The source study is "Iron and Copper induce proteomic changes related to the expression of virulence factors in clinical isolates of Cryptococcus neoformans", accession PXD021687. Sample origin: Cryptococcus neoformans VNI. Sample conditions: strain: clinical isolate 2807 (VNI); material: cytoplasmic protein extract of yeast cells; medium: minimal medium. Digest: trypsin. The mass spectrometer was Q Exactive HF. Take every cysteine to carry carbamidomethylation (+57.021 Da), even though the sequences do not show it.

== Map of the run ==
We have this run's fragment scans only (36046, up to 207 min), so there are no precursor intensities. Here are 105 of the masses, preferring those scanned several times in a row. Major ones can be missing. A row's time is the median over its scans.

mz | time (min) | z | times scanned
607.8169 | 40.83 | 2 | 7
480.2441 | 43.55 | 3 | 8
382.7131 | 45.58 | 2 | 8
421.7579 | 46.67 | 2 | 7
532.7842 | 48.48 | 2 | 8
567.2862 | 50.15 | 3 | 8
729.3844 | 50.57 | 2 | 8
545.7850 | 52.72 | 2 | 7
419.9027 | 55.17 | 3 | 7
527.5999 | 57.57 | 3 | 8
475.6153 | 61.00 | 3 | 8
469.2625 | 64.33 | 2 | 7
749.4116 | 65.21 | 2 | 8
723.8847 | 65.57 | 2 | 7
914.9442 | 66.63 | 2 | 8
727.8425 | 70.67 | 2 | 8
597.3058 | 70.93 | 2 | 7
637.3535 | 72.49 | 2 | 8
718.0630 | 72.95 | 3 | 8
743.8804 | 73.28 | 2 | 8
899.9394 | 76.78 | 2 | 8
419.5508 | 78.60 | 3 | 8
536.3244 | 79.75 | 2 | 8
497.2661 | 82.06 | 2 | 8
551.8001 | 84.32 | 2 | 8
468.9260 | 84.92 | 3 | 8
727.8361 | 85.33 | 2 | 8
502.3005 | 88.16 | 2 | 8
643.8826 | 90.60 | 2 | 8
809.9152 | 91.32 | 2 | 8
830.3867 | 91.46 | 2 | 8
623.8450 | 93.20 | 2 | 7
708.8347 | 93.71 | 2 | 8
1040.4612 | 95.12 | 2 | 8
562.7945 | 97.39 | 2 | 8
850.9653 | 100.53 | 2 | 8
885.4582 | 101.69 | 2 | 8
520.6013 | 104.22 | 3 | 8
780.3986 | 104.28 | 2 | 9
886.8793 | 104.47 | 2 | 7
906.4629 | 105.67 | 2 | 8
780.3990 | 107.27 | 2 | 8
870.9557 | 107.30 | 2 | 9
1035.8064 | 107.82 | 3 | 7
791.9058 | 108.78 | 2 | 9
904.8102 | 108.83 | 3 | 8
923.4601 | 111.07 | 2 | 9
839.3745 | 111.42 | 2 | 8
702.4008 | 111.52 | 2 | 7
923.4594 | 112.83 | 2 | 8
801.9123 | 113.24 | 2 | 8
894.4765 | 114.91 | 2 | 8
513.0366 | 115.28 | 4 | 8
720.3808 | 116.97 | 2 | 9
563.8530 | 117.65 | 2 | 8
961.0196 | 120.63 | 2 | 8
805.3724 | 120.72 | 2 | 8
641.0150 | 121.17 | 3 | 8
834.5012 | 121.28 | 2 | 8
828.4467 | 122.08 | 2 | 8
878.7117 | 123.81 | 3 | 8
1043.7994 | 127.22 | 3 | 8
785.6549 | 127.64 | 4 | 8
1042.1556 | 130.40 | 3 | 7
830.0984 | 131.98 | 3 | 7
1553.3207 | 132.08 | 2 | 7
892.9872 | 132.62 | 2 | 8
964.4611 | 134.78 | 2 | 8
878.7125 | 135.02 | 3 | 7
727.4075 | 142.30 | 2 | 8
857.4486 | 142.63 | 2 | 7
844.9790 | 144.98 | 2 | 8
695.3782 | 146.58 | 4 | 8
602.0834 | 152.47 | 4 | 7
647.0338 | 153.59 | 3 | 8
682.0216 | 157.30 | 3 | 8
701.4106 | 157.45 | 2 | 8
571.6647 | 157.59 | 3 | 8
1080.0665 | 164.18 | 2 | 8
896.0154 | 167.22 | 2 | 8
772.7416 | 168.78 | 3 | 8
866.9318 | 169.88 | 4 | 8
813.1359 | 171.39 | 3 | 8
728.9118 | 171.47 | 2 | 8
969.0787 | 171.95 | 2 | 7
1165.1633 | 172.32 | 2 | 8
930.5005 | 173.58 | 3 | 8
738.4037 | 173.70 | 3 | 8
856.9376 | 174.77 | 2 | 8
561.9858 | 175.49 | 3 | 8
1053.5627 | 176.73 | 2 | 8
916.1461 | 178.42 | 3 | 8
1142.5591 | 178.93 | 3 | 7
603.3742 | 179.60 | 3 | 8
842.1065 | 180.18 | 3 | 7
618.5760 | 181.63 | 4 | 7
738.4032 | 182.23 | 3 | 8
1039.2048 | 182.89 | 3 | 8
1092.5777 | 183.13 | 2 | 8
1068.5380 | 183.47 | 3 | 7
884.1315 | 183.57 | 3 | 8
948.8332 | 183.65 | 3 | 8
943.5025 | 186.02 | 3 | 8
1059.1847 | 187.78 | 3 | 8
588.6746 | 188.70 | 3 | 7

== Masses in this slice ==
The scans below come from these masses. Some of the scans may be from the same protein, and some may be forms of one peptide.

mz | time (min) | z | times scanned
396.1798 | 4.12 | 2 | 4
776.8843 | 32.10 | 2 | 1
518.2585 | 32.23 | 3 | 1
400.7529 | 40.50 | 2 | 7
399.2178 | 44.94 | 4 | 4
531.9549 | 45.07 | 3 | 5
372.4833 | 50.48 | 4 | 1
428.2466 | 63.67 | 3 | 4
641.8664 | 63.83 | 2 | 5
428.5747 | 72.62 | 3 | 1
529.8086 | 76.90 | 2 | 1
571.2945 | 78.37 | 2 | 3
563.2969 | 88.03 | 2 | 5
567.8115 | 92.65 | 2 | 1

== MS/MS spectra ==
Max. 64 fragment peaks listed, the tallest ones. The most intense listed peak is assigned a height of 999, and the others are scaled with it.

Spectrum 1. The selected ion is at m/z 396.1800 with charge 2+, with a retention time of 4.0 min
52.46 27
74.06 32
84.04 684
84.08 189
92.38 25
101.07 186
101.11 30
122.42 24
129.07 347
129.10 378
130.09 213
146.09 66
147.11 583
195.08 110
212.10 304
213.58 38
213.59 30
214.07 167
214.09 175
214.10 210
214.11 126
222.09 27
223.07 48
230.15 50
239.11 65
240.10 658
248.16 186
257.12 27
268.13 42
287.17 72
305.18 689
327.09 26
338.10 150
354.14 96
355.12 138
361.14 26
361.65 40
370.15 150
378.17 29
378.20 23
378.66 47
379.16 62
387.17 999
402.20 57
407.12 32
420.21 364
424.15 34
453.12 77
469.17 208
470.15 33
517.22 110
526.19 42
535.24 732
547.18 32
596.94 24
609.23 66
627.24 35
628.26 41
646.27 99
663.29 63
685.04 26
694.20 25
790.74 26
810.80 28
Candidate sequences:
- QQDDGTK	0.99
Matched peaks: Imm-T 74.06, Imm-Q-NH3 84.04, Imm-K-NH3 84.08, a1 101.07, Imm-K 101.11, y1-H2O 129.10, y1-NH3 130.09, y1 147.11, y2-H2O 230.15, b2-H2O 239.11, b2-NH3 240.10, y2 248.16, b2 257.12, y3-H2O 287.17, y3 305.18, b3-H2O 354.14, b3-NH3 355.12, precursor-H2O^2 387.17, y4-H2O 402.20, y4 420.21, b4-H2O 469.17, b4-NH3 470.15, y5-H2O 517.22, b5-H2O 526.19, y5 535.24, b6-H2O 627.24, y6-NH3 646.27, y6 663.29

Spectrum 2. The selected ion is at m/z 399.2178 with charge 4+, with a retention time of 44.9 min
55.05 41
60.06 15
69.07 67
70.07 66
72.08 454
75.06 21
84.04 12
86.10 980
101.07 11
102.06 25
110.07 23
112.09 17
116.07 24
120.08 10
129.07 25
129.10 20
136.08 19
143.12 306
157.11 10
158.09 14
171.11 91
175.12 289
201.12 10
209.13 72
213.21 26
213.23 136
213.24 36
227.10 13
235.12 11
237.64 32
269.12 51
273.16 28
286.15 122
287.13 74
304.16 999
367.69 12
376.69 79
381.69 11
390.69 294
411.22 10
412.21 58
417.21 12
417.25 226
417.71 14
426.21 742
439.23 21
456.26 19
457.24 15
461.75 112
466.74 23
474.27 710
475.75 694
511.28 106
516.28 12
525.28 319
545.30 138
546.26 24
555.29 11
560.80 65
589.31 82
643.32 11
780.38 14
Candidate sequences:
- ERPYPHAVVAGIER	0.99
Matched peaks: Imm-P 70.07, Imm-V 72.08, Imm-E-H2O 84.04, Imm-L/I 86.10, AG-CO internal 101.07, a1 102.06, Imm-H 110.07, Imm-R-NH3 112.09, AG internal 129.07, Imm-Y 136.08, AV-CO internal 143.12, y1-H2O 157.11, y1-NH3 158.09, AV internal 171.11, y1 175.12, y3^2 209.13, PH internal 235.12, y4^2 237.64, b2-NH3 269.12, y5^2 273.16, b2 286.15, y2-NH3 287.13, y2 304.16, b6-H2O^2 381.69, b6^2 390.69, b7-H2O^2 417.21, y3 417.25, b7^2 426.21, y4-H2O 456.26, y4-NH3 457.24, b8-H2O^2 466.74, y4 474.27, b8^2 475.75, b9-H2O^2 516.28, b9^2 525.28, y5 545.30, b4 546.26, b10^2 560.80, b11^2 589.31, b5 643.32, b6 780.38

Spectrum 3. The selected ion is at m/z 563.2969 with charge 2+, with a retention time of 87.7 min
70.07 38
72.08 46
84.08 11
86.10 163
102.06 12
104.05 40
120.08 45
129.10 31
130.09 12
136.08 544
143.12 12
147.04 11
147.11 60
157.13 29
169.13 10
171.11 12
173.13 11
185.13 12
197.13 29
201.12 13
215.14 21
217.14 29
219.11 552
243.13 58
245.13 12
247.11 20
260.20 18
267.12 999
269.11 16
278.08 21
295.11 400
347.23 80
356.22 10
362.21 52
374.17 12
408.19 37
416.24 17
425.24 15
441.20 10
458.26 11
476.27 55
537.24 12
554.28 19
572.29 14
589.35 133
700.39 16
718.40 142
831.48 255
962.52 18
Candidate sequences:
- YMLELESLK	0.99
Matched peaks: Imm-K-NH3 84.08, Imm-L/I 86.10, Imm-E 102.06, Imm-M 104.05, y1-H2O 129.10, y1-NH3 130.09, Imm-Y 136.08, y1 147.11, SL-CO internal 173.13, SL internal 201.12, LE-CO internal 215.14, ML-CO internal 217.14, LE internal 243.13, ML internal 245.13, y2 260.20, a2 267.12, b2 295.11, y3 347.23, LEL internal 356.22, MLE internal 374.17, b3 408.19, y7^2 416.24, y4-H2O 458.26, y4 476.27, b4 537.24, y5 589.35, y6-H2O 700.39, y6 718.40, y7 831.48, y8 962.52

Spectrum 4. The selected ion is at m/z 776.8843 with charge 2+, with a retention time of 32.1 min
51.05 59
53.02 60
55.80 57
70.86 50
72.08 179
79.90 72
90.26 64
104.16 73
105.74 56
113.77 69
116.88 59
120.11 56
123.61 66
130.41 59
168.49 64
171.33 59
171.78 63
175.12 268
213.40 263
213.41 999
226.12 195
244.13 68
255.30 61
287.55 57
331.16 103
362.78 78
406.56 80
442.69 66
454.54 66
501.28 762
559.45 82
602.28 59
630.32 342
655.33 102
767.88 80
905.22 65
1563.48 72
Candidate sequences:
- GSVSSETFKEPTQR	0.90
Matched peaks: Imm-V 72.08, y1 175.12, b3-H2O 226.12, b3 244.13, b4 331.16, y4 501.28, y5 630.32, y11^2 655.33, precursor-H2O^2 767.88

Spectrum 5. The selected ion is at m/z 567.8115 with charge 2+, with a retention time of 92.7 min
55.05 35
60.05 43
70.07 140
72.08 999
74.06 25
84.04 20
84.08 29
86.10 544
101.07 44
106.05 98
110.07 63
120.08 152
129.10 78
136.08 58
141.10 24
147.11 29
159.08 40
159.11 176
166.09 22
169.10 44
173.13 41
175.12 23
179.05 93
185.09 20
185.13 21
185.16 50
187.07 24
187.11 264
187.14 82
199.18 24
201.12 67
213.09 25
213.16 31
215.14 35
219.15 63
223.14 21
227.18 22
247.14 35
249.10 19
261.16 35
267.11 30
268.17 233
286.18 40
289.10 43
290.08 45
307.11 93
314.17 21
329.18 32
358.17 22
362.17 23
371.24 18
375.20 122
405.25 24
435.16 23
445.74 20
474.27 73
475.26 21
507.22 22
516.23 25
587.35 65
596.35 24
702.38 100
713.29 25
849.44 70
Candidate sequences:
- VSVFDLVNNK	0.99
Matched peaks: Imm-S 60.05, Imm-V 72.08, Imm-K-NH3 84.08, Imm-L/I 86.10, Imm-F 120.08, y1-H2O 129.10, y1 147.11, a2 159.11, b2-H2O 169.10, LV-CO internal 185.16, b2 187.11, LV internal 213.16, VF-CO internal 219.15, VF internal 247.14, y2 261.16, b3-H2O 268.17, b3 286.18, y3-NH3 358.17, VFD internal 362.17, y3 375.20, y4 474.27, y5 587.35, y6 702.38, y7 849.44

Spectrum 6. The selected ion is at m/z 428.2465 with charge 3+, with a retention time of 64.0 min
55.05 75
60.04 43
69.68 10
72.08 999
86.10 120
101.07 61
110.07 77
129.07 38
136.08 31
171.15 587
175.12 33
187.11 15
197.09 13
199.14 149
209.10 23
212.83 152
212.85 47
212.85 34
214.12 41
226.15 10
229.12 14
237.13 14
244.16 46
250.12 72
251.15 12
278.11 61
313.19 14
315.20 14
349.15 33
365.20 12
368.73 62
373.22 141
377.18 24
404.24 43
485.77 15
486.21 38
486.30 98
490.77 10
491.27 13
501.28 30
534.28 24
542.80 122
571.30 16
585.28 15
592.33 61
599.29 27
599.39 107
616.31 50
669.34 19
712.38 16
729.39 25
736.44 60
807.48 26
Candidate sequences:
- VVNYAHLLPTR	0.99
Matched peaks: Imm-V 72.08, Imm-L/I 86.10, Imm-H 110.07, Imm-Y 136.08, a2 171.15, y1 175.12, b2 199.14, AH internal 209.10, VN internal 214.12, NY-CO internal 250.12, HL internal 251.15, NY internal 278.11, b3 313.19, NYA internal 349.15, y6^2 368.73, y3 373.22, VNY internal 377.18, y7^2 404.24, y8^2 485.77, NYAH internal 486.21, y4 486.30, y9-NH3^2 534.28, y9^2 542.80, y10^2 592.33, y5 599.39, y6 736.44, y7 807.48

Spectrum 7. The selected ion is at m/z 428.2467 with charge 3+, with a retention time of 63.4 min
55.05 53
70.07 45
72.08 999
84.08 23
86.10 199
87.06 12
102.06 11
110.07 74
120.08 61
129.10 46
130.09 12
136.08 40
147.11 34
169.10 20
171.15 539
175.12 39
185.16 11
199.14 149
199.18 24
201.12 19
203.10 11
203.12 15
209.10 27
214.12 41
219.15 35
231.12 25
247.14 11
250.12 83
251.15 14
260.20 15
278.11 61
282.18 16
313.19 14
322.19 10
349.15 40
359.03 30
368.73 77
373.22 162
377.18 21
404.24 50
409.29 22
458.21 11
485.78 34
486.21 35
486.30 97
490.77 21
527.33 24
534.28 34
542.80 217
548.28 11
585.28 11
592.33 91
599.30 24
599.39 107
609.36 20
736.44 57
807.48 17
The same precursor as scan 6. Shared peaks include that scan's y5, y6, y6^2, y7, y7^2, y8^2, y9^2 and y10^2.
Candidate sequences:
- VVNYAHLLPTR	0.99
Matched peaks: Imm-P 70.07, Imm-V 72.08, Imm-L/I 86.10, Imm-N 87.06, Imm-H 110.07, Imm-Y 136.08, a2 171.15, y1 175.12, b2 199.14, AH internal 209.10, VN internal 214.12, NY-CO internal 250.12, HL internal 251.15, NY internal 278.11, b3 313.19, AHL internal 322.19, NYA internal 349.15, y6^2 368.73, y3 373.22, VNY internal 377.18, y7^2 404.24, y8^2 485.78, NYAH internal 486.21, y4 486.30, y9-NH3^2 534.28, y9^2 542.80, y10^2 592.33, y5 599.39, y6 736.44, y7 807.48

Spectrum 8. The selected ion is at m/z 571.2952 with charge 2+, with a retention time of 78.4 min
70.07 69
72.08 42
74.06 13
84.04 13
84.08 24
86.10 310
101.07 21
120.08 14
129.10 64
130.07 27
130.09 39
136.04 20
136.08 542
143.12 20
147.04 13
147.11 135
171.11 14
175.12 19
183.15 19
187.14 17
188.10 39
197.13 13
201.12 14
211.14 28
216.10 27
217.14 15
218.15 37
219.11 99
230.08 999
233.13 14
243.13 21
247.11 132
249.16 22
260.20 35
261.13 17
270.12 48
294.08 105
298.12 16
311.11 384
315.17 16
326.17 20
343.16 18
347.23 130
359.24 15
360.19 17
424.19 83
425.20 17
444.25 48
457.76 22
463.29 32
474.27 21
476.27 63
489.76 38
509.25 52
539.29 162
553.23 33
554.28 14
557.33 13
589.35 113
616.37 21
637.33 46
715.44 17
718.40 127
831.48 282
Against scan 3, this peptide measures about 16.00 Da heavier. The peaks in common include that scan's y1, y2, y3, y4, y5, y6 and y7. Moved by the same mass: that scan's b2 to 311.11, b3 to 424.19, b4 to 553.23.
Candidate sequences:
- YM[Oxidation]LELESLK	0.99
Matched peaks: Imm-E-H2O 84.04, Imm-K-NH3 84.08, Imm-L/I 86.10, y1-H2O 129.10, y1-NH3 130.09, Imm-Y 136.08, y1 147.11, SL internal 201.12, M[Oxidation]L-CO internal 233.13, LE internal 243.13, b2-CH4SO 247.11, y2 260.20, M[Oxidation]L internal 261.13, b2 311.11, y3 347.23, b3-CH4SO 360.19, b3 424.19, y8-CH4SO^2 457.76, y4 476.27, y8^2 489.76, precursor-CH4SO^2 539.29, b4 553.23, y5 589.35, y6 718.40, y7 831.48

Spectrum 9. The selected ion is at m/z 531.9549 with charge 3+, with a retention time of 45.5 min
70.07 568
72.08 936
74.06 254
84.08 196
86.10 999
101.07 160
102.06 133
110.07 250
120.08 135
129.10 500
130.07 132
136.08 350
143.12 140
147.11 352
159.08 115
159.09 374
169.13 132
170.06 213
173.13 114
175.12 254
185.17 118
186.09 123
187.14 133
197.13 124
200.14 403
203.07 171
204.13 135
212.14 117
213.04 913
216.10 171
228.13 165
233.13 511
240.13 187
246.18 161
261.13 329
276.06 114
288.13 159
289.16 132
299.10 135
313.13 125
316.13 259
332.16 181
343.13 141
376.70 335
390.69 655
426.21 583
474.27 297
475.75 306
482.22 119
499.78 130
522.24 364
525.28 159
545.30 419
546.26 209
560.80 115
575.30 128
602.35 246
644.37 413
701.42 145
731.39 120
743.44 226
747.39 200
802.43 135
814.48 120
The same neutral mass as scan 2, in a different charge state. Recurring here: that scan's b6^2, b7^2, b8^2, b9^2, b10^2, y1, y4 and y5.
Candidate sequences:
- ERPYPHAVVAGIER	0.99
Matched peaks: Imm-P 70.07, Imm-V 72.08, Imm-L/I 86.10, a1 102.06, Imm-H 110.07, Imm-Y 136.08, y1 175.12, VAG internal 228.13, b6^2 390.69, b7^2 426.21, y4 474.27, b8^2 475.75, b9^2 525.28, y5 545.30, b4 546.26, b10^2 560.80, y6 644.37, y7 743.44, y8 814.48

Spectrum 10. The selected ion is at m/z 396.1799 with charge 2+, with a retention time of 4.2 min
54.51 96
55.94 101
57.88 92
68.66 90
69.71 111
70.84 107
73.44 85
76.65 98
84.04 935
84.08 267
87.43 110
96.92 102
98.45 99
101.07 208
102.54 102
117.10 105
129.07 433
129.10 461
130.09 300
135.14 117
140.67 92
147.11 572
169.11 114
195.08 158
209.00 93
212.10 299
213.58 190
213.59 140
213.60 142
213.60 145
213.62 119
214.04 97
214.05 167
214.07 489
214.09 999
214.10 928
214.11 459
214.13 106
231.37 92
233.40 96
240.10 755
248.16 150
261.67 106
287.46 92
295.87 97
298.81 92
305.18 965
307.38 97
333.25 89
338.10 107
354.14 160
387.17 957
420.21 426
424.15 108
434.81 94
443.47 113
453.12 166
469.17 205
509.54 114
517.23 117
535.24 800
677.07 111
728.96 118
Same precursor as scan 1 and at about the same time. Recurring here: scan 1's y1, y2, y3, y4 and y5.
Candidate sequences:
- QQDDGTK	0.99
Matched peaks: Imm-Q-NH3 84.04, Imm-K-NH3 84.08, a1 101.07, y1-H2O 129.10, y1-NH3 130.09, y1 147.11, b2-NH3 240.10, y2 248.16, y3 305.18, b3-H2O 354.14, precursor-H2O^2 387.17, y4 420.21, b4-H2O 469.17, y5-H2O 517.23, y5 535.24

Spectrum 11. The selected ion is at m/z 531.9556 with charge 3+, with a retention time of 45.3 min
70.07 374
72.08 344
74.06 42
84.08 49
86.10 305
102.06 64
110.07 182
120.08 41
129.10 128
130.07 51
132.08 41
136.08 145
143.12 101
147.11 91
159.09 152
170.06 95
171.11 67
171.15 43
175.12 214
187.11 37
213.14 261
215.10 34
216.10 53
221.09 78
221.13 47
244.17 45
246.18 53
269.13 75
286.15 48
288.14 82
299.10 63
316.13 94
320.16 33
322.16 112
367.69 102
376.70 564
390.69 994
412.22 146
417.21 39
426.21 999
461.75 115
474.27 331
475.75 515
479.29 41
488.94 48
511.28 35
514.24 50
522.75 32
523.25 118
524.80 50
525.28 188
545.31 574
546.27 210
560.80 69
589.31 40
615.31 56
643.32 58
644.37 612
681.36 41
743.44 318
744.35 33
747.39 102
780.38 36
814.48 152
Same precursor as scan 9 and at about the same time. Shared peaks include scan 9's b9^2, b10^2, y1, y4, y5, y6, y7 and y8.
Candidate sequences:
- ERPYPHAVVAGIER	0.99
Matched peaks: Imm-P 70.07, Imm-V 72.08, Imm-L/I 86.10, a1 102.06, Imm-H 110.07, Imm-Y 136.08, AV-CO internal 143.12, AV internal 171.11, y1 175.12, b2-NH3 269.13, b2 286.15, b5^2 322.16, b6^2 390.69, b7-H2O^2 417.21, b7^2 426.21, y4 474.27, b8^2 475.75, y13^3 488.94, y10^2 524.80, b9^2 525.28, y5 545.31, b4 546.27, b10^2 560.80, b11^2 589.31, b5 643.32, y6 644.37, y7 743.44, b6 780.38, y8 814.48

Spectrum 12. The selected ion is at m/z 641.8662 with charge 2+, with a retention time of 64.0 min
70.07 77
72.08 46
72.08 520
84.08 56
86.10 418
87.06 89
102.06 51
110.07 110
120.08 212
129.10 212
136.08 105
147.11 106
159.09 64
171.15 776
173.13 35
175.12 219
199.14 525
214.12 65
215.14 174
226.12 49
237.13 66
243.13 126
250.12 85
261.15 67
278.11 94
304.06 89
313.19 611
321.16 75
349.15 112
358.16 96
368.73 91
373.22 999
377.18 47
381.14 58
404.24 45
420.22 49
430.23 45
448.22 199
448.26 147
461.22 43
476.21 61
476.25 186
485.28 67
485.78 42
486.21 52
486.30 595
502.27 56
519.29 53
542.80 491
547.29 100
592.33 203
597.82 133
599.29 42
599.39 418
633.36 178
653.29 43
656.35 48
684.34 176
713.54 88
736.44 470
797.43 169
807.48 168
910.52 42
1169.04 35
The same neutral mass as scan 6, at another charge and at about the same time. The peaks in common include that scan's y5, y6, y6^2, y7, y7^2, y8^2, y9^2 and y10^2.
Candidate sequences:
- VVNYAHLLPTR	0.99
Matched peaks: Imm-P 70.07, Imm-V 72.08, Imm-L/I 86.10, Imm-N 87.06, Imm-H 110.07, Imm-Y 136.08, a2 171.15, y1 175.12, b2 199.14, VN internal 214.12, NY-CO internal 250.12, NY internal 278.11, b3 313.19, NYA internal 349.15, y6^2 368.73, y3 373.22, VNY internal 377.18, y7^2 404.24, VNYA internal 448.22, a4 448.26, b4 476.25, y8^2 485.78, NYAH internal 486.21, y4 486.30, a5 519.29, y9^2 542.80, b5 547.29, y10^2 592.33, y5 599.39, precursor-NH3^2 633.36, a6 656.35, b6 684.34, y6 736.44, b7 797.43, y7 807.48, b8 910.52

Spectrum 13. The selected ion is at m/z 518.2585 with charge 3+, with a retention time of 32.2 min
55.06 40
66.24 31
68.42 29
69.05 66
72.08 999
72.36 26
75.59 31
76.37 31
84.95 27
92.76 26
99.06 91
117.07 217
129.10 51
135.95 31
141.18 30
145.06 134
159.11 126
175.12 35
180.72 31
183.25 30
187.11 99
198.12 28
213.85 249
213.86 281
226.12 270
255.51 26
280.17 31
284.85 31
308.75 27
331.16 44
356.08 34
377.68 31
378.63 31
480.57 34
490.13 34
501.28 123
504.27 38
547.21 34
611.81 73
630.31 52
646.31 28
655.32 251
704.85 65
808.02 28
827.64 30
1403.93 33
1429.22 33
The same neutral mass as scan 4, at another charge and at about the same time. Recurring here: scan 4's b4, y1, y4, y5 and y11^2.
Candidate sequences:
- GSVSSETFKEPTQR	0.90
Matched peaks: Imm-V 72.08, a2 117.07, b2 145.06, SV-CO internal 159.11, y1 175.12, SV internal 187.11, b3-H2O 226.12, b4 331.16, y4 501.28, y10^2 611.81, y5 630.31, y11^2 655.32, y12^2 704.85

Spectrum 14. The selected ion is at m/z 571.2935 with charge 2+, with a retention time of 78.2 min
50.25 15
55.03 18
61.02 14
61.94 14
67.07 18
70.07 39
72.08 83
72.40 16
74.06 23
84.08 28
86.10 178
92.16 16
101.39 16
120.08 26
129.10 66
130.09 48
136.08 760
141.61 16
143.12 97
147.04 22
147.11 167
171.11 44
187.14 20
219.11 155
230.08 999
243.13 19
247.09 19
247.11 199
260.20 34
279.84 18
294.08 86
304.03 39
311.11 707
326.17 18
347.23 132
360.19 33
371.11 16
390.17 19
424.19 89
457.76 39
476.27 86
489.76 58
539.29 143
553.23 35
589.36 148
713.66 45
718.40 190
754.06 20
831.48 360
The same precursor as scan 8 and at about the same time. Shared peaks include that scan's y1, y2, y3, y4, y5, y6, y7 and y8^2.
Candidate sequences:
- YM[Oxidation]LELESLK	0.99
Matched peaks: Imm-K-NH3 84.08, Imm-L/I 86.10, y1-H2O 129.10, y1-NH3 130.09, Imm-Y 136.08, y1 147.11, LE internal 243.13, b2-CH4SO 247.11, y2 260.20, b2 311.11, y3 347.23, b3-CH4SO 360.19, M[Oxidation]LE internal 390.17, b3 424.19, y8-CH4SO^2 457.76, y4 476.27, y8^2 489.76, precursor-CH4SO^2 539.29, b4 553.23, y5 589.36, y6 718.40, y7 831.48

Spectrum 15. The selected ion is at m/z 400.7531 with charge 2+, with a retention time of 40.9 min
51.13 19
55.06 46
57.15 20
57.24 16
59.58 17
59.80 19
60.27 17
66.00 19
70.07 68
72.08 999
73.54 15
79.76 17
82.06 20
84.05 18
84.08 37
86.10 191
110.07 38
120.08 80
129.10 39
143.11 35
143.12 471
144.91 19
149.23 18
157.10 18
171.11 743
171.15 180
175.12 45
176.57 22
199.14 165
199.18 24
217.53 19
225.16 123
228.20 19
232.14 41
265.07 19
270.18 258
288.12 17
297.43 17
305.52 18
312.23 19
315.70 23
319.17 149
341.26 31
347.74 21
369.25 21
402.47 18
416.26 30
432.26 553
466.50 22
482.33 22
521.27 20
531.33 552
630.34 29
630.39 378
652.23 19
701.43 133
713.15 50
Candidate sequences:
- VAVVLSGR	0.99
Matched peaks: Imm-V 72.08, Imm-L/I 86.10, a2 143.12, b2 171.11, VV-CO internal 171.15, y1 175.12, VV internal 199.14, y2 232.14, b3 270.18, y6^2 315.70, y3 319.17, a4 341.26, b4 369.25, y4 432.26, b5 482.33, y5 531.33, y6 630.39, y7 701.43

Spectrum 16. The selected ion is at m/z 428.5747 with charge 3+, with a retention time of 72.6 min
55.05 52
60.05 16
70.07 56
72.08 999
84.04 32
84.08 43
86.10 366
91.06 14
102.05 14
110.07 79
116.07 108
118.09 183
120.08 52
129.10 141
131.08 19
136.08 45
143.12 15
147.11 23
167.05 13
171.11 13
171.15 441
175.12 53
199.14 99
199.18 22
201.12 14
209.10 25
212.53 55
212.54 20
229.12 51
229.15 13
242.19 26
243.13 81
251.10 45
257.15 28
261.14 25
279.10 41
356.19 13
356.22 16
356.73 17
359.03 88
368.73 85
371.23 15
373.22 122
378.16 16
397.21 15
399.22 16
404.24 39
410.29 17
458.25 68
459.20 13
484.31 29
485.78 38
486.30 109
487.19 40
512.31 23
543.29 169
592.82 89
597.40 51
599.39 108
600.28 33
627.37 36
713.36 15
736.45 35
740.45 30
Compared with scan 7, the neutral mass is about 0.98 Da heavier. Shared peaks include scan 7's y1, y3, y4, y5, y6, y6^2, y7^2 and y8^2. Shifted by that mass, divided by the ion's charge: scan 7's y9^2 to 543.29, y10^2 to 592.82.
Candidate sequences:
- VVN[Deamidated]YAHLLPTR	0.99
Matched peaks: Imm-P 70.07, Imm-V 72.08, Imm-L/I 86.10, Imm-H 110.07, Imm-Y 136.08, a2 171.15, y1 175.12, b2 199.14, AH internal 209.10, N[Deamidated]Y-CO internal 251.10, N[Deamidated]Y internal 279.10, y3-NH3 356.19, y6^2 368.73, y3 373.22, VN[Deamidated]Y internal 378.16, y7^2 404.24, y8^2 485.78, y4 486.30, N[Deamidated]YAH internal 487.19, y9^2 543.29, y10^2 592.82, y5 599.39, y6 736.45

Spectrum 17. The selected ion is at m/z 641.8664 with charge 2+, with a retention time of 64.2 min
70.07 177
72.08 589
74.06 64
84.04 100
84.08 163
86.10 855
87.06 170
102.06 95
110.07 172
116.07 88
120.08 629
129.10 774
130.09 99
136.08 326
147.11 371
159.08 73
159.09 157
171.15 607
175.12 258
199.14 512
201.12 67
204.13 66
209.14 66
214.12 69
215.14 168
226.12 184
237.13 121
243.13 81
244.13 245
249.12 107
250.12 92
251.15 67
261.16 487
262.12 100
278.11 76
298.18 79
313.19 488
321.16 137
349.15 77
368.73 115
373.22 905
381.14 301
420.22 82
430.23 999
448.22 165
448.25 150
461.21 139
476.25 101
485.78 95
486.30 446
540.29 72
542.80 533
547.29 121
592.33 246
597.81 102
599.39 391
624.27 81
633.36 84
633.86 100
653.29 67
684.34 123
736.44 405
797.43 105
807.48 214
The same neutral mass as scan 7, at another charge. The peaks in common include that scan's y4, y5, y6, y6^2, y7, y8^2, y9^2 and y10^2.
Candidate sequences:
- VVNYAHLLPTR	0.99
Matched peaks: Imm-P 70.07, Imm-V 72.08, Imm-T 74.06, Imm-L/I 86.10, Imm-N 87.06, Imm-H 110.07, Imm-Y 136.08, a2 171.15, y1 175.12, b2 199.14, VN internal 214.12, NY-CO internal 250.12, HL internal 251.15, NY internal 278.11, b3 313.19, NYA internal 349.15, y6^2 368.73, y3 373.22, VNYA internal 448.22, a4 448.25, b4 476.25, y8^2 485.78, y4 486.30, y9^2 542.80, b5 547.29, y10^2 592.33, y5 599.39, precursor-NH3^2 633.36, precursor-NH3^2 13C 633.86, b6 684.34, y6 736.44, b7 797.43, y7 807.48

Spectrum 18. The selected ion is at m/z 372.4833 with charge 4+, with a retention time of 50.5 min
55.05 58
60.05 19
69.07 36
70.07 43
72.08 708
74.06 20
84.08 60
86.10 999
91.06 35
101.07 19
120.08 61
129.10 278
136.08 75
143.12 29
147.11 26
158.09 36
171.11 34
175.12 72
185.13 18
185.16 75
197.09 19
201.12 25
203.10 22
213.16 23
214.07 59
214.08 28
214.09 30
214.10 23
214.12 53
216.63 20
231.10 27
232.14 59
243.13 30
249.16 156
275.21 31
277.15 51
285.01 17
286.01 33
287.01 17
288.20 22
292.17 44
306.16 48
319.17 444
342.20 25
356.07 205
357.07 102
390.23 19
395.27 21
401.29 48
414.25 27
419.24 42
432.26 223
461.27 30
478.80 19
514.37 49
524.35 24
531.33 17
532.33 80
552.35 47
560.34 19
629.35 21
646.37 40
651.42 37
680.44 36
Compared with scan 15, this peptide measures about 686.41 Da heavier. Shared peaks include that scan's y1, y2, y3, y4 and y5.
Candidate sequences:
- IYKPGKVAVVLSGR	0.90
Matched peaks: Imm-S 60.05, Imm-P 70.07, Imm-V 72.08, Imm-K-NH3 84.08, Imm-L/I 86.10, Imm-Y 136.08, VA-CO internal 143.12, y1-NH3 158.09, VA internal 171.11, y1 175.12, VL-CO internal 185.16, LS internal 201.12, VL internal 213.16, y4^2 216.63, y2 232.14, a2 249.16, b2 277.15, YK internal 292.17, y3 319.17, y4-H2O 414.25, y4 432.26, b9^2 478.80, y5 531.33, PGKVAV internal 552.35

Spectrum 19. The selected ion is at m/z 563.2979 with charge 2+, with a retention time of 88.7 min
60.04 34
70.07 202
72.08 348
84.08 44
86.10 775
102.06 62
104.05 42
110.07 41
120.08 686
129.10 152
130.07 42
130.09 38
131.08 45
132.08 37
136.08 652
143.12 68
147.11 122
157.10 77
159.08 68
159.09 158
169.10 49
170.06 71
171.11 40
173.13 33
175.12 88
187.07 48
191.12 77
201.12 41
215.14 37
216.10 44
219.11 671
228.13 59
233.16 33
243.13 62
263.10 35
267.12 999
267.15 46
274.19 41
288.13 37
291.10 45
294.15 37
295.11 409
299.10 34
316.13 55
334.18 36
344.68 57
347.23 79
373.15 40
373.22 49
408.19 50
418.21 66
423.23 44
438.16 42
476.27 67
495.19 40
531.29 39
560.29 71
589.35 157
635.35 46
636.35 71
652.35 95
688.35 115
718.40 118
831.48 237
The same precursor as scan 3. Shared peaks include that scan's b2, b3, y1, y3, y4, y5, y6 and y7.
Candidate sequences:
- YMLELESLK	0.99
Matched peaks: Imm-S 60.04, Imm-K-NH3 84.08, Imm-L/I 86.10, Imm-E 102.06, Imm-M 104.05, y1-H2O 129.10, y1-NH3 130.09, Imm-Y 136.08, y1 147.11, SL-CO internal 173.13, SL internal 201.12, LE-CO internal 215.14, LE internal 243.13, a2 267.12, b2 295.11, y3 347.23, b3 408.19, y4 476.27, y5 589.35, y6 718.40, y7 831.48

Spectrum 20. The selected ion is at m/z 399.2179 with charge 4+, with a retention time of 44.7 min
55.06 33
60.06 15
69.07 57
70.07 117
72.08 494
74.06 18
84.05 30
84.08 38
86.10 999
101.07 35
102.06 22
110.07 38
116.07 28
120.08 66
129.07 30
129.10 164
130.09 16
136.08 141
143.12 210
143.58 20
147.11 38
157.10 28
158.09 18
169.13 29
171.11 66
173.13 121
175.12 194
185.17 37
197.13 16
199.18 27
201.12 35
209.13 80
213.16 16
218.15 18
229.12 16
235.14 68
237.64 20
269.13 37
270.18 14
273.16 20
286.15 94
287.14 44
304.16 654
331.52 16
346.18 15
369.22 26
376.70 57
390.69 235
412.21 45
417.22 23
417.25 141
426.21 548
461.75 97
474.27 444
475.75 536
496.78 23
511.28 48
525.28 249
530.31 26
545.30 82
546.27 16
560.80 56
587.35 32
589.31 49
Same neutral mass as scan 9, in a different charge state. The peaks in common include scan 9's b6^2, b7^2, b8^2, b9^2, b10^2, y1, y4 and y5.
Candidate sequences:
- ERPYPHAVVAGIER	0.99
Matched peaks: Imm-P 70.07, Imm-V 72.08, Imm-E-H2O 84.05, Imm-L/I 86.10, AG-CO internal 101.07, a1 102.06, Imm-H 110.07, AG internal 129.07, Imm-Y 136.08, AV-CO internal 143.12, b2^2 143.58, y1-NH3 158.09, AV internal 171.11, y1 175.12, y3^2 209.13, y4^2 237.64, b2-NH3 269.13, AVV internal 270.18, y5^2 273.16, b2 286.15, y2-NH3 287.14, y2 304.16, b6^2 390.69, y3 417.25, b7^2 426.21, y4 474.27, b8^2 475.75, b9^2 525.28, y5 545.30, b4 546.27, b10^2 560.80, b11^2 589.31

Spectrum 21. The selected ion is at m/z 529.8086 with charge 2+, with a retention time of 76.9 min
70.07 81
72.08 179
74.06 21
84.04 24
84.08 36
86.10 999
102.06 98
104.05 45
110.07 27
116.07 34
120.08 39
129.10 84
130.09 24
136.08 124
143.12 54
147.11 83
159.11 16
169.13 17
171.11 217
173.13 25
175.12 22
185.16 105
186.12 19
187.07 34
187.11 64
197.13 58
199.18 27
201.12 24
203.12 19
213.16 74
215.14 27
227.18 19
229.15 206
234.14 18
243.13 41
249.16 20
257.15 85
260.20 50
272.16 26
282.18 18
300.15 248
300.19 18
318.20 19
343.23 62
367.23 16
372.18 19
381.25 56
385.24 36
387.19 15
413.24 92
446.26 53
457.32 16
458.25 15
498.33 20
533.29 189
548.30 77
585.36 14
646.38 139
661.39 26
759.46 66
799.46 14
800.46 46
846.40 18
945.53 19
Candidate sequences:
- LGELLSGELK	0.99
Matched peaks: Imm-E-H2O 84.04, Imm-K-NH3 84.08, Imm-L/I 86.10, Imm-E 102.06, y1-H2O 129.10, y1-NH3 130.09, a2 143.12, y1 147.11, b2 171.11, LS-CO internal 173.13, GE internal 187.07, LL-CO internal 199.18, LS internal 201.12, EL-CO internal 215.14, LL internal 227.18, EL internal 243.13, y2 260.20, a3 272.16, b3 300.15, a4 385.24, LSGE internal 387.19, b4 413.24, y4 446.26, y5 533.29, y6 646.38, y7 759.46, y9 945.53

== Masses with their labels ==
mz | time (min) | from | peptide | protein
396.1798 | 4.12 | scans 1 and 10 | QQDDGTK | Large subunit ribosomal protein L27e (J9VMM1)
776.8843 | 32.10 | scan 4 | GSVSSETFKEPTQR | Large subunit ribosomal protein L27e (J9VMM1)
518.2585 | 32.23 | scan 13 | GSVSSETFKEPTQR | Large subunit ribosomal protein L27e (J9VMM1)
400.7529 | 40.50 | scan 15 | VAVVLSGR | Large subunit ribosomal protein L27e (J9VMM1)
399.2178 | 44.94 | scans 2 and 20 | ERPYPHAVVAGIER | Large subunit ribosomal protein L27e (J9VMM1)
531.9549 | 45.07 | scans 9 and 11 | ERPYPHAVVAGIER | Large subunit ribosomal protein L27e (J9VMM1)
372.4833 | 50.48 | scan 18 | IYKPGKVAVVLSGR | Large subunit ribosomal protein L27e (J9VMM1)
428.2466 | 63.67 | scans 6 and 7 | VVNYAHLLPTR | Large subunit ribosomal protein L27e (J9VMM1)
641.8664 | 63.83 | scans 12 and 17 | VVNYAHLLPTR | Large subunit ribosomal protein L27e (J9VMM1)
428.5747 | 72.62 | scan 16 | VVN[Deamidated]YAHLLPTR | Large subunit ribosomal protein L27e (J9VMM1)
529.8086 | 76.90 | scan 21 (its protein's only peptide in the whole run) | LGELLSGELK | ferroxidase (J9VLE7) (rests on one peptide)
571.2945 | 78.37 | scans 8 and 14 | YM[Oxidation]LELESLK | Large subunit ribosomal protein L27e (J9VMM1)
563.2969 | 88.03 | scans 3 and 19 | YMLELESLK | Large subunit ribosomal protein L27e (J9VMM1)
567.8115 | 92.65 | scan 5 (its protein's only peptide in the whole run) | VSVFDLVNNK | Periodic tryptophan protein 2 (J9VUQ9) (rests on one peptide)

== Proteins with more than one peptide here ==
- Scans 1, 2, 3, 4, 6, 7, 8, 9, 10, 11, 12, 13, 14, 15, 16, 17, 18, 19 and 20: 7 peptides of Large subunit ribosomal protein L27e (CNAG_00779, J9VMM1). These scans cover residues 4-17, 28-48 and 74-107 of its 136 residues.